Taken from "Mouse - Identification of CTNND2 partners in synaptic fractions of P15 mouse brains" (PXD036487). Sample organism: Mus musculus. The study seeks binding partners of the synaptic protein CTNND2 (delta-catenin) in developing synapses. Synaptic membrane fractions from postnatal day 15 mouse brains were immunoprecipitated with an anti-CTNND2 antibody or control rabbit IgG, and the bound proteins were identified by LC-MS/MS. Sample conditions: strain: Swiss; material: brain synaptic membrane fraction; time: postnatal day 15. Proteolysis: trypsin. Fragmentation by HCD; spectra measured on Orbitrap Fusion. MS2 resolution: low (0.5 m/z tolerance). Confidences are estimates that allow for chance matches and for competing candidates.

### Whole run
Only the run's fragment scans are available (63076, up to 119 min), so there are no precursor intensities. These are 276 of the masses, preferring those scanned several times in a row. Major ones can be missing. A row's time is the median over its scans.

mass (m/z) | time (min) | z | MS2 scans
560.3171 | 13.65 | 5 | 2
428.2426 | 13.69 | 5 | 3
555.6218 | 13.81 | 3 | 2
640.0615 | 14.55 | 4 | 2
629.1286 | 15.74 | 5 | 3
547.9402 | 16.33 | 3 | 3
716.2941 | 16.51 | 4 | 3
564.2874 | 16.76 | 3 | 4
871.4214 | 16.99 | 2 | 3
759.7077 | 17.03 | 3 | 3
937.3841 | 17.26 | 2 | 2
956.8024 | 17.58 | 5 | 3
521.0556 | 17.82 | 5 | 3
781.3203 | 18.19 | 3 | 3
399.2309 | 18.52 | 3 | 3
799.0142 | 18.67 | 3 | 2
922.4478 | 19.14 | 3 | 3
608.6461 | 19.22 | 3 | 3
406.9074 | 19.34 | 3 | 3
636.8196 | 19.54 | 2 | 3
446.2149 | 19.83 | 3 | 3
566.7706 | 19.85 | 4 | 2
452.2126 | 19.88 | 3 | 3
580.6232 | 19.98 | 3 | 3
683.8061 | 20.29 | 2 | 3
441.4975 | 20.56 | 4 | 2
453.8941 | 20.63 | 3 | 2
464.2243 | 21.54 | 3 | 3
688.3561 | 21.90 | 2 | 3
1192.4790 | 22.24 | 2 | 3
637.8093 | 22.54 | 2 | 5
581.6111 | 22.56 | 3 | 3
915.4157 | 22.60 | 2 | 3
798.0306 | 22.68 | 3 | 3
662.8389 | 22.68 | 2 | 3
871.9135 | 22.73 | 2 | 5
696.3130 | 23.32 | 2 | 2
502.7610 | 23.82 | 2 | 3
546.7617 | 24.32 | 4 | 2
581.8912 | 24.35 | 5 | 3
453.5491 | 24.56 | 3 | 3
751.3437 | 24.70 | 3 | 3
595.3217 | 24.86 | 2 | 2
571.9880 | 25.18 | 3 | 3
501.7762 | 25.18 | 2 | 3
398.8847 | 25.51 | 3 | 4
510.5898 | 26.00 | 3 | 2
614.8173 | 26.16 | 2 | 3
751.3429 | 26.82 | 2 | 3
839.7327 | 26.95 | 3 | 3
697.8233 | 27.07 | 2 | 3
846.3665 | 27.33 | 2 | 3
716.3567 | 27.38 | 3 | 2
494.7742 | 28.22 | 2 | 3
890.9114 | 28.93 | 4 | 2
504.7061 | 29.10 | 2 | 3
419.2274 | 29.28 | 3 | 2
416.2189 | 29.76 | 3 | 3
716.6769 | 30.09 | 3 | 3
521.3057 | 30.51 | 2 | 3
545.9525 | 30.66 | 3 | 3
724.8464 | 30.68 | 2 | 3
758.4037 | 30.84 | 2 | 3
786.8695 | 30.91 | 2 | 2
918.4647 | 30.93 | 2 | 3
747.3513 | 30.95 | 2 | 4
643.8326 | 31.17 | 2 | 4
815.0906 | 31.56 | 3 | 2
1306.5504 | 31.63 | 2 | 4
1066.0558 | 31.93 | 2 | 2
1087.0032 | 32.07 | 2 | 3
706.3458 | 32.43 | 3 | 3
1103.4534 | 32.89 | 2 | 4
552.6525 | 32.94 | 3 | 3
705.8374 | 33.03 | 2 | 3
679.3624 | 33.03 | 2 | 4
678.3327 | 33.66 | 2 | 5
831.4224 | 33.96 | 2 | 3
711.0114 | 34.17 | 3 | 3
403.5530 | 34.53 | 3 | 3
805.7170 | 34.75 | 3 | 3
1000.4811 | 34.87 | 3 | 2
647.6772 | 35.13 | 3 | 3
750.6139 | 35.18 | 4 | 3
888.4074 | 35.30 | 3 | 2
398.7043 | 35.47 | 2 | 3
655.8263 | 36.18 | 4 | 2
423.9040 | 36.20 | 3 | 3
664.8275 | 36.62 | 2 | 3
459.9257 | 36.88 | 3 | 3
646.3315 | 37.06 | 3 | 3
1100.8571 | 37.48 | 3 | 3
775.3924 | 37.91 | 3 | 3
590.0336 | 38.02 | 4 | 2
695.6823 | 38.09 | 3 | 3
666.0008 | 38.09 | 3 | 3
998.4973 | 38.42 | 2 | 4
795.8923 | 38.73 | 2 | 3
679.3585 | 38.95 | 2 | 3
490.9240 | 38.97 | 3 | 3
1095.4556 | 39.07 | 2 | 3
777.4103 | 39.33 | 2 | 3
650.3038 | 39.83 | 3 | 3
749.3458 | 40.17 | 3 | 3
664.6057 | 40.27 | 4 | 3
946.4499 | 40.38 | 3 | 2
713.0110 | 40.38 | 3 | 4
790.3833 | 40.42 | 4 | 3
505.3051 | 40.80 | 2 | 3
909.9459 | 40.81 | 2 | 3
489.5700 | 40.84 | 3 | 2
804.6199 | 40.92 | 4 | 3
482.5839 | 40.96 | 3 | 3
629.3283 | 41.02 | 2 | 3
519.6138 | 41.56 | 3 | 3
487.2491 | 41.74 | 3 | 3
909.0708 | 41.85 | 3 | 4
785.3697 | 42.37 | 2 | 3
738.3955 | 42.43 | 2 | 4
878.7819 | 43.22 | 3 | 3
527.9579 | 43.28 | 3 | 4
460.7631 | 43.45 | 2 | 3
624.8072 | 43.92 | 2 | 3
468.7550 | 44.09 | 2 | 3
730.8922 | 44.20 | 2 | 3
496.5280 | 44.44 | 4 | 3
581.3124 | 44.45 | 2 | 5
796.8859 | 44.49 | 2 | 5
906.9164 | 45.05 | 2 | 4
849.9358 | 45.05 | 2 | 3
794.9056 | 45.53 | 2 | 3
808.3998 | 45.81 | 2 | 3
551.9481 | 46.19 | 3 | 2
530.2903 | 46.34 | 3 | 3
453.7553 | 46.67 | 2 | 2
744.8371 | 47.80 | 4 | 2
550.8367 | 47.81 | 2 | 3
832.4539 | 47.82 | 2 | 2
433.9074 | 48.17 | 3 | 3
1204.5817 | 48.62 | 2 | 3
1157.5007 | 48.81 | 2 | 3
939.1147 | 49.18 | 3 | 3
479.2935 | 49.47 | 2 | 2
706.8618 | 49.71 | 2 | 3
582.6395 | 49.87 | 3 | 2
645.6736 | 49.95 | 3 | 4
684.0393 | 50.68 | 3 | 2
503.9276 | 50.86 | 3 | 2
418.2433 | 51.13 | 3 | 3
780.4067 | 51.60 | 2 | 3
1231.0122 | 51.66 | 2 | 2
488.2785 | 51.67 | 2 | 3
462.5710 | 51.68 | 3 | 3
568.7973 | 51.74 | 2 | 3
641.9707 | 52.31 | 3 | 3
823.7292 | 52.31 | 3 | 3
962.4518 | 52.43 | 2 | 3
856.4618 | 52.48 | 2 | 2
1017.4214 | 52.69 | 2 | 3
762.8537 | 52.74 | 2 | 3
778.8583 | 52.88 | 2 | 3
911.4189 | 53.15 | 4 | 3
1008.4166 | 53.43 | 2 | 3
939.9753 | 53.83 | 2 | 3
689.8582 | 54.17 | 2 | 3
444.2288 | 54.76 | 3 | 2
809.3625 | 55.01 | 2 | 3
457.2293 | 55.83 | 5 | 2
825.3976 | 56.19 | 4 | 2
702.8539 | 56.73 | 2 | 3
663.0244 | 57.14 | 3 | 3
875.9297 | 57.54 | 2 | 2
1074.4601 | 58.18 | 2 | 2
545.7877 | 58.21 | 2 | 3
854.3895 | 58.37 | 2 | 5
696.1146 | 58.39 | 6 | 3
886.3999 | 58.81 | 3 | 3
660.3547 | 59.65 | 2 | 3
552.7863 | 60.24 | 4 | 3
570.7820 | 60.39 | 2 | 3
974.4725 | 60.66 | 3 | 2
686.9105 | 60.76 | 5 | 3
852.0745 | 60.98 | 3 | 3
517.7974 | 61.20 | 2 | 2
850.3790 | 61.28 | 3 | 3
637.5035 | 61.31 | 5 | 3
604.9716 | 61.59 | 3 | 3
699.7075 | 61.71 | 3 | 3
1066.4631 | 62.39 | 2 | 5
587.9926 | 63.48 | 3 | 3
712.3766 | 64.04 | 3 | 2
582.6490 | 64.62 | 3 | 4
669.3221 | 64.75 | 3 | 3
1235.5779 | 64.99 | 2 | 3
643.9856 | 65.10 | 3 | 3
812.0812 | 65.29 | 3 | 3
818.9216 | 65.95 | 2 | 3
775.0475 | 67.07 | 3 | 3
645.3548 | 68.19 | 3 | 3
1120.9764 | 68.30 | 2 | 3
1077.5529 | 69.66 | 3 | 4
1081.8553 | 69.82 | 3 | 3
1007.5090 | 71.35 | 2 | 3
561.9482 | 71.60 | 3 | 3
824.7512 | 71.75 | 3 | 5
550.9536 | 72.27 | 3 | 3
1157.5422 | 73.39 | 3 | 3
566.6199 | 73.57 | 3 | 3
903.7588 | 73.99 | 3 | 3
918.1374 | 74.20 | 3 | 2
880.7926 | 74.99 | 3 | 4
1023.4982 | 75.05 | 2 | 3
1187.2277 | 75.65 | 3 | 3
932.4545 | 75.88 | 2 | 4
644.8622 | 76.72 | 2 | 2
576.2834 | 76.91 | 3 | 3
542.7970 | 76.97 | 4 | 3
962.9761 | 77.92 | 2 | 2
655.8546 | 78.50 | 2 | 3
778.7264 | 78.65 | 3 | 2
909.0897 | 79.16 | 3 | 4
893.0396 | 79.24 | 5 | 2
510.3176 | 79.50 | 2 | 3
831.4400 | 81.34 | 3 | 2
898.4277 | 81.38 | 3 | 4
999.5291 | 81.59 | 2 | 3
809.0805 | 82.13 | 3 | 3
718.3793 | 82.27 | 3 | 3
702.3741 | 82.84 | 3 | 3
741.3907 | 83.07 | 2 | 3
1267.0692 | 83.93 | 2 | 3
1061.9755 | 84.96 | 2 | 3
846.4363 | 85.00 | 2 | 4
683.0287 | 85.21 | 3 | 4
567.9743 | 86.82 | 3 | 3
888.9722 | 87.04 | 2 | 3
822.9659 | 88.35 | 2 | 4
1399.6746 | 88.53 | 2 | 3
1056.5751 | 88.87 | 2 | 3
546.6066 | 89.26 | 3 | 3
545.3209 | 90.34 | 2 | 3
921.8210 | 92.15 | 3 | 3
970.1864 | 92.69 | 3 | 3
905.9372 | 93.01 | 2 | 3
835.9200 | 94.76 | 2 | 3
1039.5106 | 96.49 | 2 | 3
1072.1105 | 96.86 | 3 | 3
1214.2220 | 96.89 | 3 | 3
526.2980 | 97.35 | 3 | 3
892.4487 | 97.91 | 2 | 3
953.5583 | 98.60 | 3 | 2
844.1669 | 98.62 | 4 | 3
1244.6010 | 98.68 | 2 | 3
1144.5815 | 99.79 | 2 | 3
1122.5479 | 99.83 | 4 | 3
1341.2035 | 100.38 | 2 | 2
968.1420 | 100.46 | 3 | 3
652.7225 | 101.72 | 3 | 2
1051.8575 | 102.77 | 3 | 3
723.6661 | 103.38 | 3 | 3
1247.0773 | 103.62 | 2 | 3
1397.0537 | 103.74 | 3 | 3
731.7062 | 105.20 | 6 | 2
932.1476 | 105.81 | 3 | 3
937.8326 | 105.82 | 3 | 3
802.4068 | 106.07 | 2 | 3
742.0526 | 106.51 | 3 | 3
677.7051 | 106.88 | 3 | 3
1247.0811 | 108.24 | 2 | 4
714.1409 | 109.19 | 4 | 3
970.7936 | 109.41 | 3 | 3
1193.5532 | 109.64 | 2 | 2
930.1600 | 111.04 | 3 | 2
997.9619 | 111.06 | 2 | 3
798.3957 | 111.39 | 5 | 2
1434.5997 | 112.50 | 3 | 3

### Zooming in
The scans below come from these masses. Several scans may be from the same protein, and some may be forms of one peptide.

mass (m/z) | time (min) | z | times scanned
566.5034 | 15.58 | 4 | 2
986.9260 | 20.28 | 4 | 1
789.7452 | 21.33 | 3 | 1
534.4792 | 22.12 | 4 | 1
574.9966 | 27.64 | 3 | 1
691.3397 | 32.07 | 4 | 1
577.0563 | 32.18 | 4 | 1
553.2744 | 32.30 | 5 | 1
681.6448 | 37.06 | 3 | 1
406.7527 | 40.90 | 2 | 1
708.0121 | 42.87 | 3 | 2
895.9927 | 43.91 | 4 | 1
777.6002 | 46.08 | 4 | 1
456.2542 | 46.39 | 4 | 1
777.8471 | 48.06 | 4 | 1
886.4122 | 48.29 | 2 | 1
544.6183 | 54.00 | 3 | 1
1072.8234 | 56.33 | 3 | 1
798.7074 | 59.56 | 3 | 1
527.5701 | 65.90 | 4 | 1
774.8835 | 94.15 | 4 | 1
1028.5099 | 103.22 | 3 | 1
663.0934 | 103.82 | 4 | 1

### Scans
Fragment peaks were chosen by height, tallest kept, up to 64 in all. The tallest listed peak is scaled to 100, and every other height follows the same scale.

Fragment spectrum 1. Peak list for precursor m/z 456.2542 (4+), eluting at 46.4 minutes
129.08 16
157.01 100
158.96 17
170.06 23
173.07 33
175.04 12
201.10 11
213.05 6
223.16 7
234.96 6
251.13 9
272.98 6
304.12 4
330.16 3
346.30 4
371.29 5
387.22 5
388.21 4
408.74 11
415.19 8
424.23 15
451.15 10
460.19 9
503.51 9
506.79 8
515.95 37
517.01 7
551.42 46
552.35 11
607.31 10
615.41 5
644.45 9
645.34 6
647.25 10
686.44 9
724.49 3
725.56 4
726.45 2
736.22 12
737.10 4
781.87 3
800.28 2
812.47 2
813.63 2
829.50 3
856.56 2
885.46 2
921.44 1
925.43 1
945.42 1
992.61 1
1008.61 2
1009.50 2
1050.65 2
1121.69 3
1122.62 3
Likeliest peptide: SLLHHILSGKEFGVER (prob. 0.99)
From: Phosphorylase b kinase regulatory subunit alpha, liver isoform (Phka2, Q8BWJ3)
Peak labels:
157.01: y_1-H2O
173.07: a_2
175.04: y_1
201.10: b_2
304.12: y_2
451.15: b_4 or b_8++
460.19: y_4
503.51: y_13+++
607.31: y_5
686.44: y_12++
736.22: y_6
737.10: y_6 isotope
921.44: y_8

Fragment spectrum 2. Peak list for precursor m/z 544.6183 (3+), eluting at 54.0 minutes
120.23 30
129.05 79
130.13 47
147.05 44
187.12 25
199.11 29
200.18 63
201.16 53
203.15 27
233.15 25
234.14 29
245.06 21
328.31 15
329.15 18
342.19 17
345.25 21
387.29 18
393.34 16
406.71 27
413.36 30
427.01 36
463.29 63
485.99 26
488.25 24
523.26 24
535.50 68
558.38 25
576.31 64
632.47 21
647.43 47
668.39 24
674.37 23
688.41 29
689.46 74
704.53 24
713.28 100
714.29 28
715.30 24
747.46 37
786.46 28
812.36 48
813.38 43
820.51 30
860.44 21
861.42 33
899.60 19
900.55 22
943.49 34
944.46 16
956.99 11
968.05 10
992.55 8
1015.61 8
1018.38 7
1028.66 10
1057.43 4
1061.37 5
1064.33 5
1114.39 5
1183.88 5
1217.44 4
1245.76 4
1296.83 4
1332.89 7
Likeliest peptide: GRDPTADVMLLTQSK (prob. 0.99)
From: SAM and SH3 domain-containing protein 1 (Sash1, P59808)
Peak labels:
129.05: y_1-H2O
147.05: y_1
234.14: y_2
329.15: b_3
345.25: y_6++ or y_3-NH3
406.71: b_8++
463.29: y_4
558.38: y_5-H2O
576.31: y_5
689.46: y_6
713.28: b_7
714.29: b_7 isotope
812.36: b_8
820.51: y_7
943.49: b_9
944.46: b_9 isotope

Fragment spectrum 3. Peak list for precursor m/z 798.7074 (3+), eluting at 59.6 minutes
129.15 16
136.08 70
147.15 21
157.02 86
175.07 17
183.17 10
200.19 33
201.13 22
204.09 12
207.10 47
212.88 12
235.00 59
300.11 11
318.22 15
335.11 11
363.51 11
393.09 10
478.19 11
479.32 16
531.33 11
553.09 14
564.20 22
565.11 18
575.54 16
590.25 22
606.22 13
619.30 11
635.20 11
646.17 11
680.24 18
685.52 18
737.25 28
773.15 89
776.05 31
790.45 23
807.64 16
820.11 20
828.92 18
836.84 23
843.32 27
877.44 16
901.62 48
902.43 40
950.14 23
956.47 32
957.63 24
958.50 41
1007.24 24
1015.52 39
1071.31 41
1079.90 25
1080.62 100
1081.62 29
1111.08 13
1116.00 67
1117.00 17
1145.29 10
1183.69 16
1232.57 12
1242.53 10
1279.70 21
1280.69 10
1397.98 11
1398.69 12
Likeliest peptide: YAEDLEQPERDVATNMDQIR at M+1 (prob. 0.99)
From: SAM and SH3 domain-containing protein 1 (Sash1, P59808)
Peak labels:
136.08: immonium Y
157.02: y_1-H2O
175.07: y_1
207.10: a_2
235.00: b_2
479.32: b_4
531.33: y_4
773.15: y_13++
776.05: y_6
836.84: y_14++
877.44: y_7
901.62: y_15++
1015.52: y_17++
1079.90: y_18++
1116.00: y_19++

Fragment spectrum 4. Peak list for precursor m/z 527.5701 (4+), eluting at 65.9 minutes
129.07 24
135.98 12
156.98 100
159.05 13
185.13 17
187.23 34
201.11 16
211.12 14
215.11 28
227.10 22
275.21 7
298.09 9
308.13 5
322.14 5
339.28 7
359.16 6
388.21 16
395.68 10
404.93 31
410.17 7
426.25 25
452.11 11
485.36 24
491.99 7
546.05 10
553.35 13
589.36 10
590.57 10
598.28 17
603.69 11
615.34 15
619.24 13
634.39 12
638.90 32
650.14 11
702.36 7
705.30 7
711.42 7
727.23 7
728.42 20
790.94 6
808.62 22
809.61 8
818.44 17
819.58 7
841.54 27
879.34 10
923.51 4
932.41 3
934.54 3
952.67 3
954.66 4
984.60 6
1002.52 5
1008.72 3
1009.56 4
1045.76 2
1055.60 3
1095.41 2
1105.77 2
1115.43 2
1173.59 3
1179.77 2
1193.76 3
Likeliest peptide: LANGLHLVPSPEAPILPLKK (prob. 0.99)
From: SAM and SH3 domain-containing protein 1 (Sash1, P59808)
Peak labels:
129.07: y_1-H2O
156.98: a_2
185.13: b_2
275.21: y_2
388.21: y_3
404.93: y_7++
485.36: y_4
553.35: y_10++
589.36: b_6-NH3
603.69: y_17+++
650.14: b_13++
702.36: b_7-NH3
711.42: y_6
808.62: y_7
809.61: y_7 isotope
818.44: b_8
819.58: b_8 isotope
984.60: b_10-H2O
1002.52: b_10
1008.72: y_9
1105.77: y_10

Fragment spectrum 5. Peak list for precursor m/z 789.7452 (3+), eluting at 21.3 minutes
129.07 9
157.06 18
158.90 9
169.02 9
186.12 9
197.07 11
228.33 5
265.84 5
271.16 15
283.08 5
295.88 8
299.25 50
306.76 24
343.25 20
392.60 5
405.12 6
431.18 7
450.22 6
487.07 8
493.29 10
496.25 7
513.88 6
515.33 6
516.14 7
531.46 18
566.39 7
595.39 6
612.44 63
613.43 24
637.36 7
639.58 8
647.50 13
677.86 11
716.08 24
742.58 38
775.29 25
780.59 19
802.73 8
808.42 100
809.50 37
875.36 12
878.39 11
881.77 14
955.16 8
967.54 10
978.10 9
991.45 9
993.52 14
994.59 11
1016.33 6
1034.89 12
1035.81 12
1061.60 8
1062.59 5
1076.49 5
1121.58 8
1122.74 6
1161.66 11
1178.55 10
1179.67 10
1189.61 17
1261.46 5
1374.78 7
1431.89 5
Likeliest peptide: RAAPPPGQSQAQGQGQPVPTAPAR (prob. 0.99)
From: SWI/SNF-related matrix-associated actin-dependent regulator of chromatin subfamily D member 3 (Smarcd3, Q6P9Z1)
Peak labels:
129.07: a_1
157.06: y_1-H2O
271.16: a_3
295.88: b_6++
299.25: b_3
306.76: y_6++
343.25: y_3
493.29: b_5
515.33: y_5
531.46: b_11++
612.44: y_6
613.43: y_6 isotope
647.50: b_7
775.29: b_8
780.59: b_16++
808.42: y_8
809.50: y_8 isotope
878.39: b_18++
993.52: y_10
994.59: y_10 isotope
1034.89: y_21++
1061.60: b_11 or b_22++
1121.58: y_11
1122.74: y_11 isotope
1161.66: y_12-NH3 or a_12
1178.55: y_12
1189.61: b_12
1374.78: b_14
1431.89: b_15

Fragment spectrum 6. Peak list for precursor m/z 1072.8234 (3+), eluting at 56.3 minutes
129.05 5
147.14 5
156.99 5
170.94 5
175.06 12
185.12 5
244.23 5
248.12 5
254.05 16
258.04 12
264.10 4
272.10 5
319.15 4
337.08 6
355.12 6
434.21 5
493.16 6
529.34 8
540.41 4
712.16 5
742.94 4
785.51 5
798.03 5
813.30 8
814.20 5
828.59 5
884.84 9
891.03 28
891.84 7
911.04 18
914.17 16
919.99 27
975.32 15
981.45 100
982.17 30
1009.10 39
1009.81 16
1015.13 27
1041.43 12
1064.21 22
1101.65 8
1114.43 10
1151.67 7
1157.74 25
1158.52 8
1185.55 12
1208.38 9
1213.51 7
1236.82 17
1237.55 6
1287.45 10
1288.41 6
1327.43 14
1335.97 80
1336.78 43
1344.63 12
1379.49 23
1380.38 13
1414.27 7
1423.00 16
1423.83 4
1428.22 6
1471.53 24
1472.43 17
Likeliest peptide: SSTPSSPTGTSSTDSGGQHLGWGEQQGQWLR (prob. 0.99)
From: Phosphorylase b kinase regulatory subunit alpha, liver isoform (Phka2, Q8BWJ3)
Peak labels:
147.14: a_2
175.06: y_1 or b_2
248.12: a_3
258.04: b_3-H2O
355.12: b_4-H2O
529.34: b_6-H2O
798.03: y_13++
919.99: y_26+++
981.45: y_28+++
1015.13: y_29+++
1101.65: y_9
1114.43: y_20++
1151.67: b_24++
1157.74: y_21++
1208.38: y_22++
1236.82: y_23++
1287.45: y_10 or y_24++
1335.97: y_25++
1344.63: y_11
1379.49: y_26++
1423.00: y_27++
1471.53: y_28++

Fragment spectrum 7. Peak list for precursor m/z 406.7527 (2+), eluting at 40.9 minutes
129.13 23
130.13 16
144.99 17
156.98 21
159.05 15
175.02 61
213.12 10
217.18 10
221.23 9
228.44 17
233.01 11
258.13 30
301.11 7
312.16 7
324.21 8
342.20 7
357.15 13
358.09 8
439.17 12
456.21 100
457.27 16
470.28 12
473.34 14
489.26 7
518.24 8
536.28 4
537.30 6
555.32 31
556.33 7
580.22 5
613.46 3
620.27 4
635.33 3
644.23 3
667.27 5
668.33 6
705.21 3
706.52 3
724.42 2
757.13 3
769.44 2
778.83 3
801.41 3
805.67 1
Likeliest peptide: SGIVPALR (prob. 0.95)
From: Serine/threonine-protein kinase LMTK1 (Aatk, Q80YE4)
Peak labels:
144.99: b_2
156.98: y_1-H2O
175.02: y_1
258.13: b_3
342.20: y_3-NH3
357.15: b_4
439.17: y_4-NH3
456.21: y_4
457.27: y_4 isotope
537.30: y_5-H2O
555.32: y_5
556.33: y_5 isotope
620.27: b_7-H2O
668.33: y_6

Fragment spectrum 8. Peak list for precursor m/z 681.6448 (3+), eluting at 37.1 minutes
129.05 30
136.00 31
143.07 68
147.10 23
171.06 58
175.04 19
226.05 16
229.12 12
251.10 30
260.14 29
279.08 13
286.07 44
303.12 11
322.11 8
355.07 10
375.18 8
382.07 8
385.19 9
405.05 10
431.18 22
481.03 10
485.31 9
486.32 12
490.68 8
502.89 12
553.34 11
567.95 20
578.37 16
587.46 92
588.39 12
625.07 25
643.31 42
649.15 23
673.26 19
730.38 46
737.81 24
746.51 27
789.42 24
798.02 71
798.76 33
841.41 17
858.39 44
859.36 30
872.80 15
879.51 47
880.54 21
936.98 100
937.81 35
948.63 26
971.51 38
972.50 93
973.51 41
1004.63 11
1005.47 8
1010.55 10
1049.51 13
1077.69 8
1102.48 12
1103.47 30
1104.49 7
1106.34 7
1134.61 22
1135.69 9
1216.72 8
Likeliest peptide: VADYCENNYIQSPDKQR (prob. 0.99)
From: Abl interactor 2 (Abi2, P62484)
Peak labels:
136.00: immonium Y
143.07: a_2
171.06: b_2
175.04: y_1
286.07: b_3
303.12: y_2
322.11: y_5++
431.18: y_3
486.32: y_8++
567.95: y_9++
625.07: y_10++ or y_15+++
643.31: y_5
730.38: y_6
746.51: y_12++
798.02: y_13++
841.41: y_7-NH3
858.39: y_7
859.36: y_7 isotope
879.51: y_14++
936.98: y_15++
971.51: y_8
972.50: y_16++
1134.61: y_9
1135.69: y_9 isotope

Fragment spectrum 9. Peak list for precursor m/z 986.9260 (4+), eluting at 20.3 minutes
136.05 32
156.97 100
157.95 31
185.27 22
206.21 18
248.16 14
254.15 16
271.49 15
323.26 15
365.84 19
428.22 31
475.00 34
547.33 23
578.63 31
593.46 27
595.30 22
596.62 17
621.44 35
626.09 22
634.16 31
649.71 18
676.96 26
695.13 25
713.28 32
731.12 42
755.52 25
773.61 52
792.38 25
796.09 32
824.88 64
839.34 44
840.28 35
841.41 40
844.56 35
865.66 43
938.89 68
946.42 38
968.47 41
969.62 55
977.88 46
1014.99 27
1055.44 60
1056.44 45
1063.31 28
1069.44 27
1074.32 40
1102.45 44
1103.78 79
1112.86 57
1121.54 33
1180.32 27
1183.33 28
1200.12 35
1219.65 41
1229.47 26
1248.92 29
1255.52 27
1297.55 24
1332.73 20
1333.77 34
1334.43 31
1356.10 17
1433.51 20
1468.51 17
Likeliest peptide: QNHSKYPAPSSSSSSSSSSSSSSPSSVNYSESNSTDSTK at M+1 (prob. 0.90)
From: Ran-binding protein 10 (Ranbp10, Q6VN19)
Peak labels:
136.05: immonium Y
248.16: y_2
428.22: b_7++
595.30: b_5
773.61: b_15++
839.34: y_8
968.47: y_9
1055.44: y_10
1056.44: y_10 isotope
1112.86: y_22++
1121.54: b_23++
1200.12: y_24++
1297.55: b_27-H2O++
1332.73: y_12

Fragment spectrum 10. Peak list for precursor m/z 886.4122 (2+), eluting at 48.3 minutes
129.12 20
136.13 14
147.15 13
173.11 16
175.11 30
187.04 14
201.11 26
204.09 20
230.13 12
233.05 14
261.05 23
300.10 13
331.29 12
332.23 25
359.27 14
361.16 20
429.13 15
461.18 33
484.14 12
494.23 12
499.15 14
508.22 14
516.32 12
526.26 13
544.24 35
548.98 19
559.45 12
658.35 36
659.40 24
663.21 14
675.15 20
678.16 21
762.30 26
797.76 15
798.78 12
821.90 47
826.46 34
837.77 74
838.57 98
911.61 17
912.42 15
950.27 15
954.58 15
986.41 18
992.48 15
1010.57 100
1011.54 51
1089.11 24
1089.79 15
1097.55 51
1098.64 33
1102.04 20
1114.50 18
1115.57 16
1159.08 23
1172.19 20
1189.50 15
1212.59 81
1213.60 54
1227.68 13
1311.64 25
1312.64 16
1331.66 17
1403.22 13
Likeliest peptide: MEAEVDSPSPAPSLGER (prob. 0.99)
From: Chromodomain helicase DNA binding protein 3 (Chd3, B1AR17)
Peak labels:
175.11: y_1
233.05: a_2
261.05: b_2
332.23: b_3
361.16: y_3
461.18: b_4
544.24: y_5-NH3
658.35: y_6
675.15: b_6
762.30: b_7
826.46: y_8
992.48: y_10-H2O
1010.57: y_10
1011.54: y_10 isotope
1097.55: y_11
1098.64: y_11 isotope
1114.50: b_11
1212.59: y_12
1213.60: y_12 isotope
1311.64: y_13
1312.64: y_13 isotope

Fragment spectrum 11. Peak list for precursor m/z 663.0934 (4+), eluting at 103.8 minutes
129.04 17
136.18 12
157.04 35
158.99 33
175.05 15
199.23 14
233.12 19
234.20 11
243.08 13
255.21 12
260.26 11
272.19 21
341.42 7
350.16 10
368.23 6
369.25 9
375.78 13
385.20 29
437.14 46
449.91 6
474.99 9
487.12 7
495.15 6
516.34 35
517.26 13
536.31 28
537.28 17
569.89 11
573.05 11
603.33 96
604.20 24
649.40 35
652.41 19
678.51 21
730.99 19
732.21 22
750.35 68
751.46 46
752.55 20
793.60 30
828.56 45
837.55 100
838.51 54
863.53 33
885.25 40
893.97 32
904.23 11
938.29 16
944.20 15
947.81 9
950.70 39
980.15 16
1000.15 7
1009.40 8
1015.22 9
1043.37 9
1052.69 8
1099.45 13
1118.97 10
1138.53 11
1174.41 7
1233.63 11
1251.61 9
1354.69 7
Likeliest peptide: SVIHVLPDEVEHCQSILFSMLPR (prob. 0.99)
From: Phosphorylase b kinase regulatory subunit alpha, liver isoform (Phka2, Q8BWJ3)
Peak labels:
157.04: y_1-H2O
158.99: a_2
175.05: y_1
255.21: y_2-NH3
272.19: y_2
368.23: y_3-NH3
375.78: y_6++
385.20: y_3
437.14: b_4
487.12: b_13+++
516.34: y_4
517.26: y_4 isotope
536.31: b_5
603.33: y_5
604.20: y_5 isotope
649.40: b_6
678.51: b_12++
750.35: y_6
793.60: b_21+++ or b_14++
828.56: b_15-H2O++
837.55: b_15++
863.53: y_7
893.97: b_16++
950.70: b_17++
1015.22: b_18-H2O++

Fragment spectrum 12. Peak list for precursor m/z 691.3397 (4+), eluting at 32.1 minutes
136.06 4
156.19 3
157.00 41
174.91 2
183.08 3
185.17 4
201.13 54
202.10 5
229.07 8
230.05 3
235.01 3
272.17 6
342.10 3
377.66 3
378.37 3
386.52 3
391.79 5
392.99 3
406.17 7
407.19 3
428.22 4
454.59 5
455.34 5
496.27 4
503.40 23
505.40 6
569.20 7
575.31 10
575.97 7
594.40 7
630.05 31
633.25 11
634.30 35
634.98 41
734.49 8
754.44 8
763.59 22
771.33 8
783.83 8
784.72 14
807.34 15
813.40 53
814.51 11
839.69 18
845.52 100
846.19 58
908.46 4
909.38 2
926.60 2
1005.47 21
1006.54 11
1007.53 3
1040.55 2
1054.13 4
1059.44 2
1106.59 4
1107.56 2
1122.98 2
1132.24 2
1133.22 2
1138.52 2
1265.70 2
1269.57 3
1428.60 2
Likeliest peptide: DLPSSRPGTAGPTGAQYTPHSHQFPR (prob. 0.99)
From: Regulatory-associated protein of mTOR (Rptor, Q8K4Q0)
Peak labels:
136.06: immonium Y
157.00: y_1-H2O
201.13: a_2
229.07: b_2
272.17: y_2
503.40: y_8++ or y_13-H2O+++
575.31: y_15+++
763.59: y_13++
771.33: y_6
813.40: y_23+++
845.52: y_24+++
908.46: y_7
909.38: y_7 isotope
926.60: y_17++
1005.47: y_8
1006.54: y_8 isotope
1054.13: y_20++
1106.59: y_9
1107.56: y_9 isotope
1132.24: y_21++
1269.57: y_10

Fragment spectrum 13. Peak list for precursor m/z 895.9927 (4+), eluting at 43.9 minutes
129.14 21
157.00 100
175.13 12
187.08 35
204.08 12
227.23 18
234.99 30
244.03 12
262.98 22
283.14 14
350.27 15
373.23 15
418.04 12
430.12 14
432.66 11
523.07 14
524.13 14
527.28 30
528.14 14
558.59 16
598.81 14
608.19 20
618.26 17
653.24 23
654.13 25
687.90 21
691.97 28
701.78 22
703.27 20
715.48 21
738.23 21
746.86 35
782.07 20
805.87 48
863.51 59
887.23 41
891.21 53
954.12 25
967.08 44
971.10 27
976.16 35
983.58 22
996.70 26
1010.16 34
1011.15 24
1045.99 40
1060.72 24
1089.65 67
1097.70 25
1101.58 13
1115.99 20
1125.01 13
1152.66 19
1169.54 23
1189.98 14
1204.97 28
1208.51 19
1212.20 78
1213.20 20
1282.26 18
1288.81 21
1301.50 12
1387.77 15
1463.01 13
Likeliest peptide: unidentified

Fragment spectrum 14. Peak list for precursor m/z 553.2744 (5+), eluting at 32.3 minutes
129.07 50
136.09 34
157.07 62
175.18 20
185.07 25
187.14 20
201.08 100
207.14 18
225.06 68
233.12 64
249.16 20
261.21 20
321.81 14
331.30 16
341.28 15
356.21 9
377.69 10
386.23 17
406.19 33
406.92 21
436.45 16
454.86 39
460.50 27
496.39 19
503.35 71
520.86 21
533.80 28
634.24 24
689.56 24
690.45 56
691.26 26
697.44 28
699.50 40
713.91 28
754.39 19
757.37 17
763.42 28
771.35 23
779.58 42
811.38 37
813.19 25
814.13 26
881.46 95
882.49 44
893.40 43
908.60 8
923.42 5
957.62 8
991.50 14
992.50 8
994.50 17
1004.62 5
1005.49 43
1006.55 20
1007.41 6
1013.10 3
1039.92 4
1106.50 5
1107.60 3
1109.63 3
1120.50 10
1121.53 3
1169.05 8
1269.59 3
The same neutral mass as scan 12, at another charge and at about the same time. Shared peaks include scan 12's y_6, y_7, y_8, y_9, y_10, y_13++ and y_23+++.
Likeliest peptide: DLPSSRPGTAGPTGAQYTPHSHQFPR (prob. 0.99)
From: Regulatory-associated protein of mTOR (Rptor, Q8K4Q0)
Peak labels:
136.09: immonium Y
157.07: y_1-H2O
175.18: y_1
201.08: a_2
207.14: b_4++
386.23: y_6++
406.19: b_8++
454.86: y_7++
503.35: y_8++ or y_13-H2O+++
699.50: y_11++
754.39: y_6-NH3 or y_13-H2O++
763.42: y_13++
771.35: y_6
813.19: y_23+++
814.13: y_14++
893.40: b_9-H2O
908.60: y_7
1005.49: y_8
1006.55: y_8 isotope
1039.92: b_21++
1106.50: y_9
1107.60: y_9 isotope
1269.59: y_10

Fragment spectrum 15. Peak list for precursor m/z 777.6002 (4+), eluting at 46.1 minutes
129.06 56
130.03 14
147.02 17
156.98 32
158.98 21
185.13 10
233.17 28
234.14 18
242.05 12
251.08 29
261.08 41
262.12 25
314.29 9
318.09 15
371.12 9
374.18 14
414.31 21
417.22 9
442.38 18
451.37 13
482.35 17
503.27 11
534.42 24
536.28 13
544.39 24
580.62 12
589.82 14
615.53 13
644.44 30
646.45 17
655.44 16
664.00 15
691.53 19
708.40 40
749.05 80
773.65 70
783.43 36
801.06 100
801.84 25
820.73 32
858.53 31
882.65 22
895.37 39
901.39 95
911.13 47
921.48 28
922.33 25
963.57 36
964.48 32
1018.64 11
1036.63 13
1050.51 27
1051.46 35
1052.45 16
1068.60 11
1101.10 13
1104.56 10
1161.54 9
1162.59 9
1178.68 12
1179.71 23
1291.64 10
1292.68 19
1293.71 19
Likeliest peptide: DYKELEEEHNGYPSEAEADQALRDGNK (prob. 0.99)
From: phosphatidylinositol-3,5-bisphosphate 3-phosphatase (Mtmr1, F6T9H9)
Peak labels:
129.06: y_1-H2O
147.02: y_1
251.08: a_2
261.08: y_2
318.09: y_3
451.37: y_8++
534.42: y_15+++
536.28: b_4
544.39: y_10++
644.44: b_10++ or y_12++
691.53: y_19+++
801.06: y_15++
820.73: y_22+++
882.65: y_16++
901.39: y_8
911.13: y_17++ or b_15++
1036.63: y_19++
1101.10: y_20++

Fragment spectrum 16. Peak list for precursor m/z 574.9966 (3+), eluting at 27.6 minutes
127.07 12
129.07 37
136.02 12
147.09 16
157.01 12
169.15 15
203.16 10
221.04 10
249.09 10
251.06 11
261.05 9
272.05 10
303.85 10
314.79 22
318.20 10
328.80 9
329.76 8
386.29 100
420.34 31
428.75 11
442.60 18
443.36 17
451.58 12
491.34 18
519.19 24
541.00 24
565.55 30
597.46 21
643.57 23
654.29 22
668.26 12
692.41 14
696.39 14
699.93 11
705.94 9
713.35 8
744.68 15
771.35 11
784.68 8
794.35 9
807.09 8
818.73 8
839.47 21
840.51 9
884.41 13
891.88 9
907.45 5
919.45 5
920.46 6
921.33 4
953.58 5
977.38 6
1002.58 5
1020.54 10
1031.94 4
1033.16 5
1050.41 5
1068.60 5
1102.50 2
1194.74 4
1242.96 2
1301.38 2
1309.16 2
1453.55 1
Likeliest peptide: AGRPHHDLPVILVGNK (prob. 0.99)
From: GTP-binding protein REM 2 (Rem2, Q8VEL9)
Peak labels:
129.07: b_2
147.09: y_1
261.05: y_2
318.20: y_3
328.80: b_6++
386.29: b_7++
420.34: y_8++
491.34: b_9++
519.19: b_5
541.00: b_10++
597.46: b_11++
654.29: b_12++
771.35: b_7
839.47: y_8
840.51: y_8 isotope
884.41: b_8

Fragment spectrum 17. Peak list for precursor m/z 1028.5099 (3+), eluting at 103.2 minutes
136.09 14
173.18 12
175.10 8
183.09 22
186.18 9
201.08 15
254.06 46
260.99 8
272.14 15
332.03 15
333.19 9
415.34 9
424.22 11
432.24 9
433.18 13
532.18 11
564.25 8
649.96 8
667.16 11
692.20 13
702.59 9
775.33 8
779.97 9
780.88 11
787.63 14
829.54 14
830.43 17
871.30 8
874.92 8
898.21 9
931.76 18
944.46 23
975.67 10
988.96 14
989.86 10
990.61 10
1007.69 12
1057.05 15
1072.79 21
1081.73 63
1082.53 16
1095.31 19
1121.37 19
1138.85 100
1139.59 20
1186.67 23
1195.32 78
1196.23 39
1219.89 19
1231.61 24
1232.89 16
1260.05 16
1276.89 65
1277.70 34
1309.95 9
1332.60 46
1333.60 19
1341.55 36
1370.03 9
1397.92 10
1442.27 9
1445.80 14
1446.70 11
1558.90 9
Likeliest peptide: VTAMEYLNGQDCSLLLTATDDGAIRVWK (prob. 0.99)
From: Regulatory-associated protein of mTOR (Rptor, Q8K4Q0)
Peak labels:
136.09: immonium Y
173.18: a_2
183.09: b_2-H2O
201.08: b_2
254.06: b_3-H2O
272.14: b_3
415.34: y_7++ or y_3-NH3
432.24: y_3
532.18: b_5
702.59: y_19+++
779.97: y_14++
829.54: y_7
931.76: y_17++
944.46: y_8
988.96: y_18++
1081.73: y_20++
1138.85: y_21++
1195.32: y_22++
1231.61: y_11
1276.89: y_23++
1332.60: y_12
1333.60: y_12 isotope
1341.55: y_24++
1442.27: y_26++
1445.80: y_13
1446.70: y_13 isotope
1558.90: y_14

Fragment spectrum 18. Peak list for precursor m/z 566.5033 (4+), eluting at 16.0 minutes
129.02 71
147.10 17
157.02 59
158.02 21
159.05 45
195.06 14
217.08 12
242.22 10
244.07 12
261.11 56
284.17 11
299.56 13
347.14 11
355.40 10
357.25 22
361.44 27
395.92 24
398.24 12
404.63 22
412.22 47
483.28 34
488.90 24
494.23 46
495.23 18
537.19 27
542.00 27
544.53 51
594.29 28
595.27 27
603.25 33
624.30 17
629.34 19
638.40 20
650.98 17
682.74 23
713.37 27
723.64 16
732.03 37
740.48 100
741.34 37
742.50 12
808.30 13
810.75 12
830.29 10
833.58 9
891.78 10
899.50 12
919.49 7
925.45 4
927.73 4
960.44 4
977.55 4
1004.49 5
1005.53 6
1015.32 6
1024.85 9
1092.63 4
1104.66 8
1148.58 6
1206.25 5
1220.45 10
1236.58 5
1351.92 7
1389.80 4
Likeliest peptide: KMFDKGPDQTTDDADDAAGHK (prob. 0.99)
From: Regulatory-associated protein of mTOR (Rptor, Q8K4Q0)
Peak labels:
129.02: y_1-H2O
147.10: y_1
242.22: b_2-H2O or y_5++
284.17: y_2
299.56: y_6++
357.25: y_7++
412.22: y_4
483.28: y_5
494.23: b_13+++ or a_4
594.29: b_16+++
682.74: b_12++
713.37: y_7
740.48: b_13++
833.58: b_15++
899.50: y_9
919.49: b_8
1148.58: b_10

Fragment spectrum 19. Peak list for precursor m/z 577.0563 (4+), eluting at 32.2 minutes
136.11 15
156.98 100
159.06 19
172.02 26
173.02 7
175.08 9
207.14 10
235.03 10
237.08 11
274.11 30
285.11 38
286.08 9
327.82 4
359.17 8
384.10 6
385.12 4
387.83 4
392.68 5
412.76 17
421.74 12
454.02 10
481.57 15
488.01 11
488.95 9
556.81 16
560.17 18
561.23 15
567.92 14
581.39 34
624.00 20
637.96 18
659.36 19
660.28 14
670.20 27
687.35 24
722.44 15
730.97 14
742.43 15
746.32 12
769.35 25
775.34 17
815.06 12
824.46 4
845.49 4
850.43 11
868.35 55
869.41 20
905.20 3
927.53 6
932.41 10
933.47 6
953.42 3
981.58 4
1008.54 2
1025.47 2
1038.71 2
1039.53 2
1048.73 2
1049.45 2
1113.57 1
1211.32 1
Likeliest peptide: AYLQKHPEGHIVSVSVNGDVR (prob. 0.99)
From: Regulatory-associated protein of mTOR (Rptor, Q8K4Q0)
Peak labels:
136.11: immonium Y
156.98: y_1-H2O
175.08: y_1
207.14: a_2
235.03: b_2
274.11: y_2
560.17: y_5
567.92: y_16+++
581.39: b_10++
637.96: b_11++
659.36: y_6
670.20: y_13++
687.35: b_12++
730.97: b_13++
746.32: y_7
815.06: b_15-H2O++
845.49: y_8
932.41: y_9
933.47: y_9 isotope

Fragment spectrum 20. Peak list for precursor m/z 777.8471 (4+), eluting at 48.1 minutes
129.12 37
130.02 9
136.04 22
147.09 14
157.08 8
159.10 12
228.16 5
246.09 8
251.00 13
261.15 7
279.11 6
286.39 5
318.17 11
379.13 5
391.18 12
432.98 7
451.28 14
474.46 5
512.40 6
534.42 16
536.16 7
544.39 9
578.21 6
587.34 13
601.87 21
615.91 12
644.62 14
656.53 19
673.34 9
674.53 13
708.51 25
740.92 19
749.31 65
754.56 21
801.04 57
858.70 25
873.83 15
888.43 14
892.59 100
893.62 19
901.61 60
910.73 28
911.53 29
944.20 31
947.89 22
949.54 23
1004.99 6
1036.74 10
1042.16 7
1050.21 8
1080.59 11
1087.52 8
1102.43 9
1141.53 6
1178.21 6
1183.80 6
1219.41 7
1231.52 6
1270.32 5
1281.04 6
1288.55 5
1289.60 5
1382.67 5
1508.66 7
Relative to scan 15, this peptide measures about 0.99 Da heavier. The peaks in common include scan 15's b_4, y_1, y_3, y_8, y_8++, y_10++, y_15++ and y_15+++.
Likeliest peptide: DYKELEEEHN[+0.9840]GYPSEAEADQALRDGNK (prob. 0.95)
From: phosphatidylinositol-3,5-bisphosphate 3-phosphatase (Mtmr1, F6T9H9)
Peak labels:
129.12: y_1-H2O
136.04: immonium Y
147.09: y_1
251.00: a_2
279.11: b_2
318.17: y_3
379.13: a_3
451.28: y_8++
534.42: y_15+++
536.16: b_4
544.39: y_10++
587.34: b_9++
644.62: y_12++ or b_10++
673.34: b_11++
801.04: y_15++
858.70: y_23+++
892.59: b_23+++
901.61: y_8
911.53: b_15++
944.20: y_25+++
1036.74: y_19++ or b_8
1087.52: y_10
1288.55: b_10
1508.66: b_12

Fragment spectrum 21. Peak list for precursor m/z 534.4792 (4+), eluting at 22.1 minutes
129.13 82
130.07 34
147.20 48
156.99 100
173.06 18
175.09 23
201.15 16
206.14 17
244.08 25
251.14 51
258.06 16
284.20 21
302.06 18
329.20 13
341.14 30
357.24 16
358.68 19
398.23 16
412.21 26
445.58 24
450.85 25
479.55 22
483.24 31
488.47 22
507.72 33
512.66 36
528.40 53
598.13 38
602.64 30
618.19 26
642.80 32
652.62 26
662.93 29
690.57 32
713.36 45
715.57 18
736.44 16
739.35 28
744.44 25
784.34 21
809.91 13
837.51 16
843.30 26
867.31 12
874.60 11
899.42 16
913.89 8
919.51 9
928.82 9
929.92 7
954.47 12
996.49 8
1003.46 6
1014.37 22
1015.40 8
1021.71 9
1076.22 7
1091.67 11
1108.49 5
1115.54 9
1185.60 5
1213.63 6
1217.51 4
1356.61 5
Relative to scan 18, the neutral mass is about 128.10 Da lighter. Shared peaks include that scan's y_1, y_2, y_4, y_5, y_7, y_7++ and y_9.
Likeliest peptide: MFDKGPDQTTDDADDAAGHK (prob. 0.99)
From: Regulatory-associated protein of mTOR (Rptor, Q8K4Q0)
Peak labels:
129.13: y_1-H2O
147.20: y_1
251.14: a_2
284.20: y_2
341.14: y_3
357.24: y_7++
412.21: y_4
483.24: y_5
507.72: y_10++
598.13: y_6
713.36: y_7
784.34: y_8
899.42: y_9
919.51: b_8
928.82: y_18++
1003.46: b_9-NH3
1014.37: y_10
1015.40: y_10 isotope
1115.54: y_11

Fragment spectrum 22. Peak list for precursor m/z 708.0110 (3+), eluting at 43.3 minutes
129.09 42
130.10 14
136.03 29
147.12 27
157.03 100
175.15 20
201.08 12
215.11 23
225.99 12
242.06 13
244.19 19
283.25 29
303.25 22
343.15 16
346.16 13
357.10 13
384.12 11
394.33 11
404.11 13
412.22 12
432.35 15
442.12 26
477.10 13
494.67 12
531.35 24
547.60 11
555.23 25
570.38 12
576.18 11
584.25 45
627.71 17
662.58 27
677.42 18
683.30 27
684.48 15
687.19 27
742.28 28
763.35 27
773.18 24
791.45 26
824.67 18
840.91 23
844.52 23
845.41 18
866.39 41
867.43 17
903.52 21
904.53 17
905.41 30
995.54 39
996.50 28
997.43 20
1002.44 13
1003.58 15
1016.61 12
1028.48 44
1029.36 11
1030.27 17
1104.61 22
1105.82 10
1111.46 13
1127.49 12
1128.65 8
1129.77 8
Likeliest peptide: KDVVIQDDDVECTMVEKR (prob. 0.99)
From: Protein kinase C alpha type (Prkca, P20444) (or a close relative)
Peak labels:
157.03: y_1-H2O
175.15: y_1
244.19: b_2
303.25: y_2
343.15: b_3
404.11: y_10+++
432.35: y_3
442.12: b_4
531.35: y_4
547.60: y_9++
662.58: y_5 or y_11++
683.30: b_6
684.48: b_6 isotope
763.35: y_6
840.91: y_14++
866.39: y_7
867.43: y_7 isotope
995.54: y_8
996.50: y_8 isotope
1028.48: b_9
1029.36: b_9 isotope
1127.49: b_10
1128.65: b_10 isotope

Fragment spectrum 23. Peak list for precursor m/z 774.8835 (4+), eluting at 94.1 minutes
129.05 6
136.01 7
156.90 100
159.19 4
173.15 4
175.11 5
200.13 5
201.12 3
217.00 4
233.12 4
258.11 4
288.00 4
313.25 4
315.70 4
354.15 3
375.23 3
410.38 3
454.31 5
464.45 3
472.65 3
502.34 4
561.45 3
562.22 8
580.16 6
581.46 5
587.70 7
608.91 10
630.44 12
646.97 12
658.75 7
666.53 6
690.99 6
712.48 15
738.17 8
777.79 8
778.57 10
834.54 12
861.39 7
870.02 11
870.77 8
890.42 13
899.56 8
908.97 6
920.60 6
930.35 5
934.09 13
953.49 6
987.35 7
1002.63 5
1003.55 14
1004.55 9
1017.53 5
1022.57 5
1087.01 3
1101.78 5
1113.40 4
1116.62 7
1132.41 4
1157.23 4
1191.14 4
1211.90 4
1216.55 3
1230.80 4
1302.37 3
Likeliest peptide: TDHSTTIDHNVAMMLAQLINDGSPMVRK at M+1 (prob. 0.90)
From: Regulatory-associated protein of mTOR (Rptor, Q8K4Q0)
Peak labels:
217.00: b_2
354.15: b_3
502.34: y_9++
630.44: y_5
646.97: b_12++
712.48: b_13++
777.79: b_14++
834.54: b_15++
870.02: b_16++
934.09: b_17++
1003.55: y_9
1004.55: y_9 isotope
1113.40: y_20++
1116.62: y_10

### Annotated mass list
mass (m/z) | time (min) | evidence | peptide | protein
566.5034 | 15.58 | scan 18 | KMFDKGPDQTTDDADDAAGHK | Rptor
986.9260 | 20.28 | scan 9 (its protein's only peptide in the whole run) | QNHSKYPAPSSSSSSSSSSSSSSPSSVNYSESNSTDSTK at M+1 | Ranbp10 (rests on one peptide)
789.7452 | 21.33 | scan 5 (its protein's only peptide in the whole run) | RAAPPPGQSQAQGQGQPVPTAPAR | Smarcd3 (rests on one peptide)
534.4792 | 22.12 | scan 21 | MFDKGPDQTTDDADDAAGHK | Rptor
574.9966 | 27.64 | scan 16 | AGRPHHDLPVILVGNK | Rem2
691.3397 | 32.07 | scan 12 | DLPSSRPGTAGPTGAQYTPHSHQFPR | Rptor
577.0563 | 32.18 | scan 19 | AYLQKHPEGHIVSVSVNGDVR | Rptor
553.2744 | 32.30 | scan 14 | DLPSSRPGTAGPTGAQYTPHSHQFPR | Rptor
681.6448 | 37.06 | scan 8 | VADYCENNYIQSPDKQR | Abi2
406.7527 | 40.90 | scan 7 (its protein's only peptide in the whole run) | SGIVPALR | Aatk (rests on one peptide)
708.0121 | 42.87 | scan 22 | KDVVIQDDDVECTMVEKR | Prkca (or a close relative)
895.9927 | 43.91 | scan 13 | no label | -
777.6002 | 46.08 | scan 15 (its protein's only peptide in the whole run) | DYKELEEEHNGYPSEAEADQALRDGNK | Mtmr1 (rests on one peptide)
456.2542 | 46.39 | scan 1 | SLLHHILSGKEFGVER | Phka2
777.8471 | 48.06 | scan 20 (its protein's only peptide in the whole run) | DYKELEEEHN[+0.9840]GYPSEAEADQALRDGNK | Mtmr1 (rests on one peptide)
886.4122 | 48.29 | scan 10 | MEAEVDSPSPAPSLGER | Chd3
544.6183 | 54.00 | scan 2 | GRDPTADVMLLTQSK | Sash1
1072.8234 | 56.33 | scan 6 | SSTPSSPTGTSSTDSGGQHLGWGEQQGQWLR | Phka2
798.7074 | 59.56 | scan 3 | YAEDLEQPERDVATNMDQIR at M+1 | Sash1
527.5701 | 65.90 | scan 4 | LANGLHLVPSPEAPILPLKK | Sash1
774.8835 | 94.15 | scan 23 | TDHSTTIDHNVAMMLAQLINDGSPMVRK at M+1 | Rptor
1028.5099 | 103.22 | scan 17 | VTAMEYLNGQDCSLLLTATDDGAIRVWK | Rptor
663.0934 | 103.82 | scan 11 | SVIHVLPDEVEHCQSILFSMLPR | Phka2

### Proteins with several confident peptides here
- Scans 1, 6 and 11: 3 peptides of Phosphorylase b kinase regulatory subunit alpha, liver isoform (Phka2, Q8BWJ3). These scans cover residues 226-248, 953-968 and 1039-1069 of its 1235 residues.
- Scans 2, 3 and 4: 3 peptides of SAM and SH3 domain-containing protein 1 (Sash1, P59808). These scans cover residues 875-889, 987-1006 and 1113-1132 of its 1230 residues.
- Scans 12, 14, 17, 18, 19, 21 and 23: 6 peptides of Regulatory-associated protein of mTOR (Rptor, Q8K4Q0). These scans cover residues 634-661, 900-925, 928-948, 1070-1097 and 1217-1237 of its 1335 residues.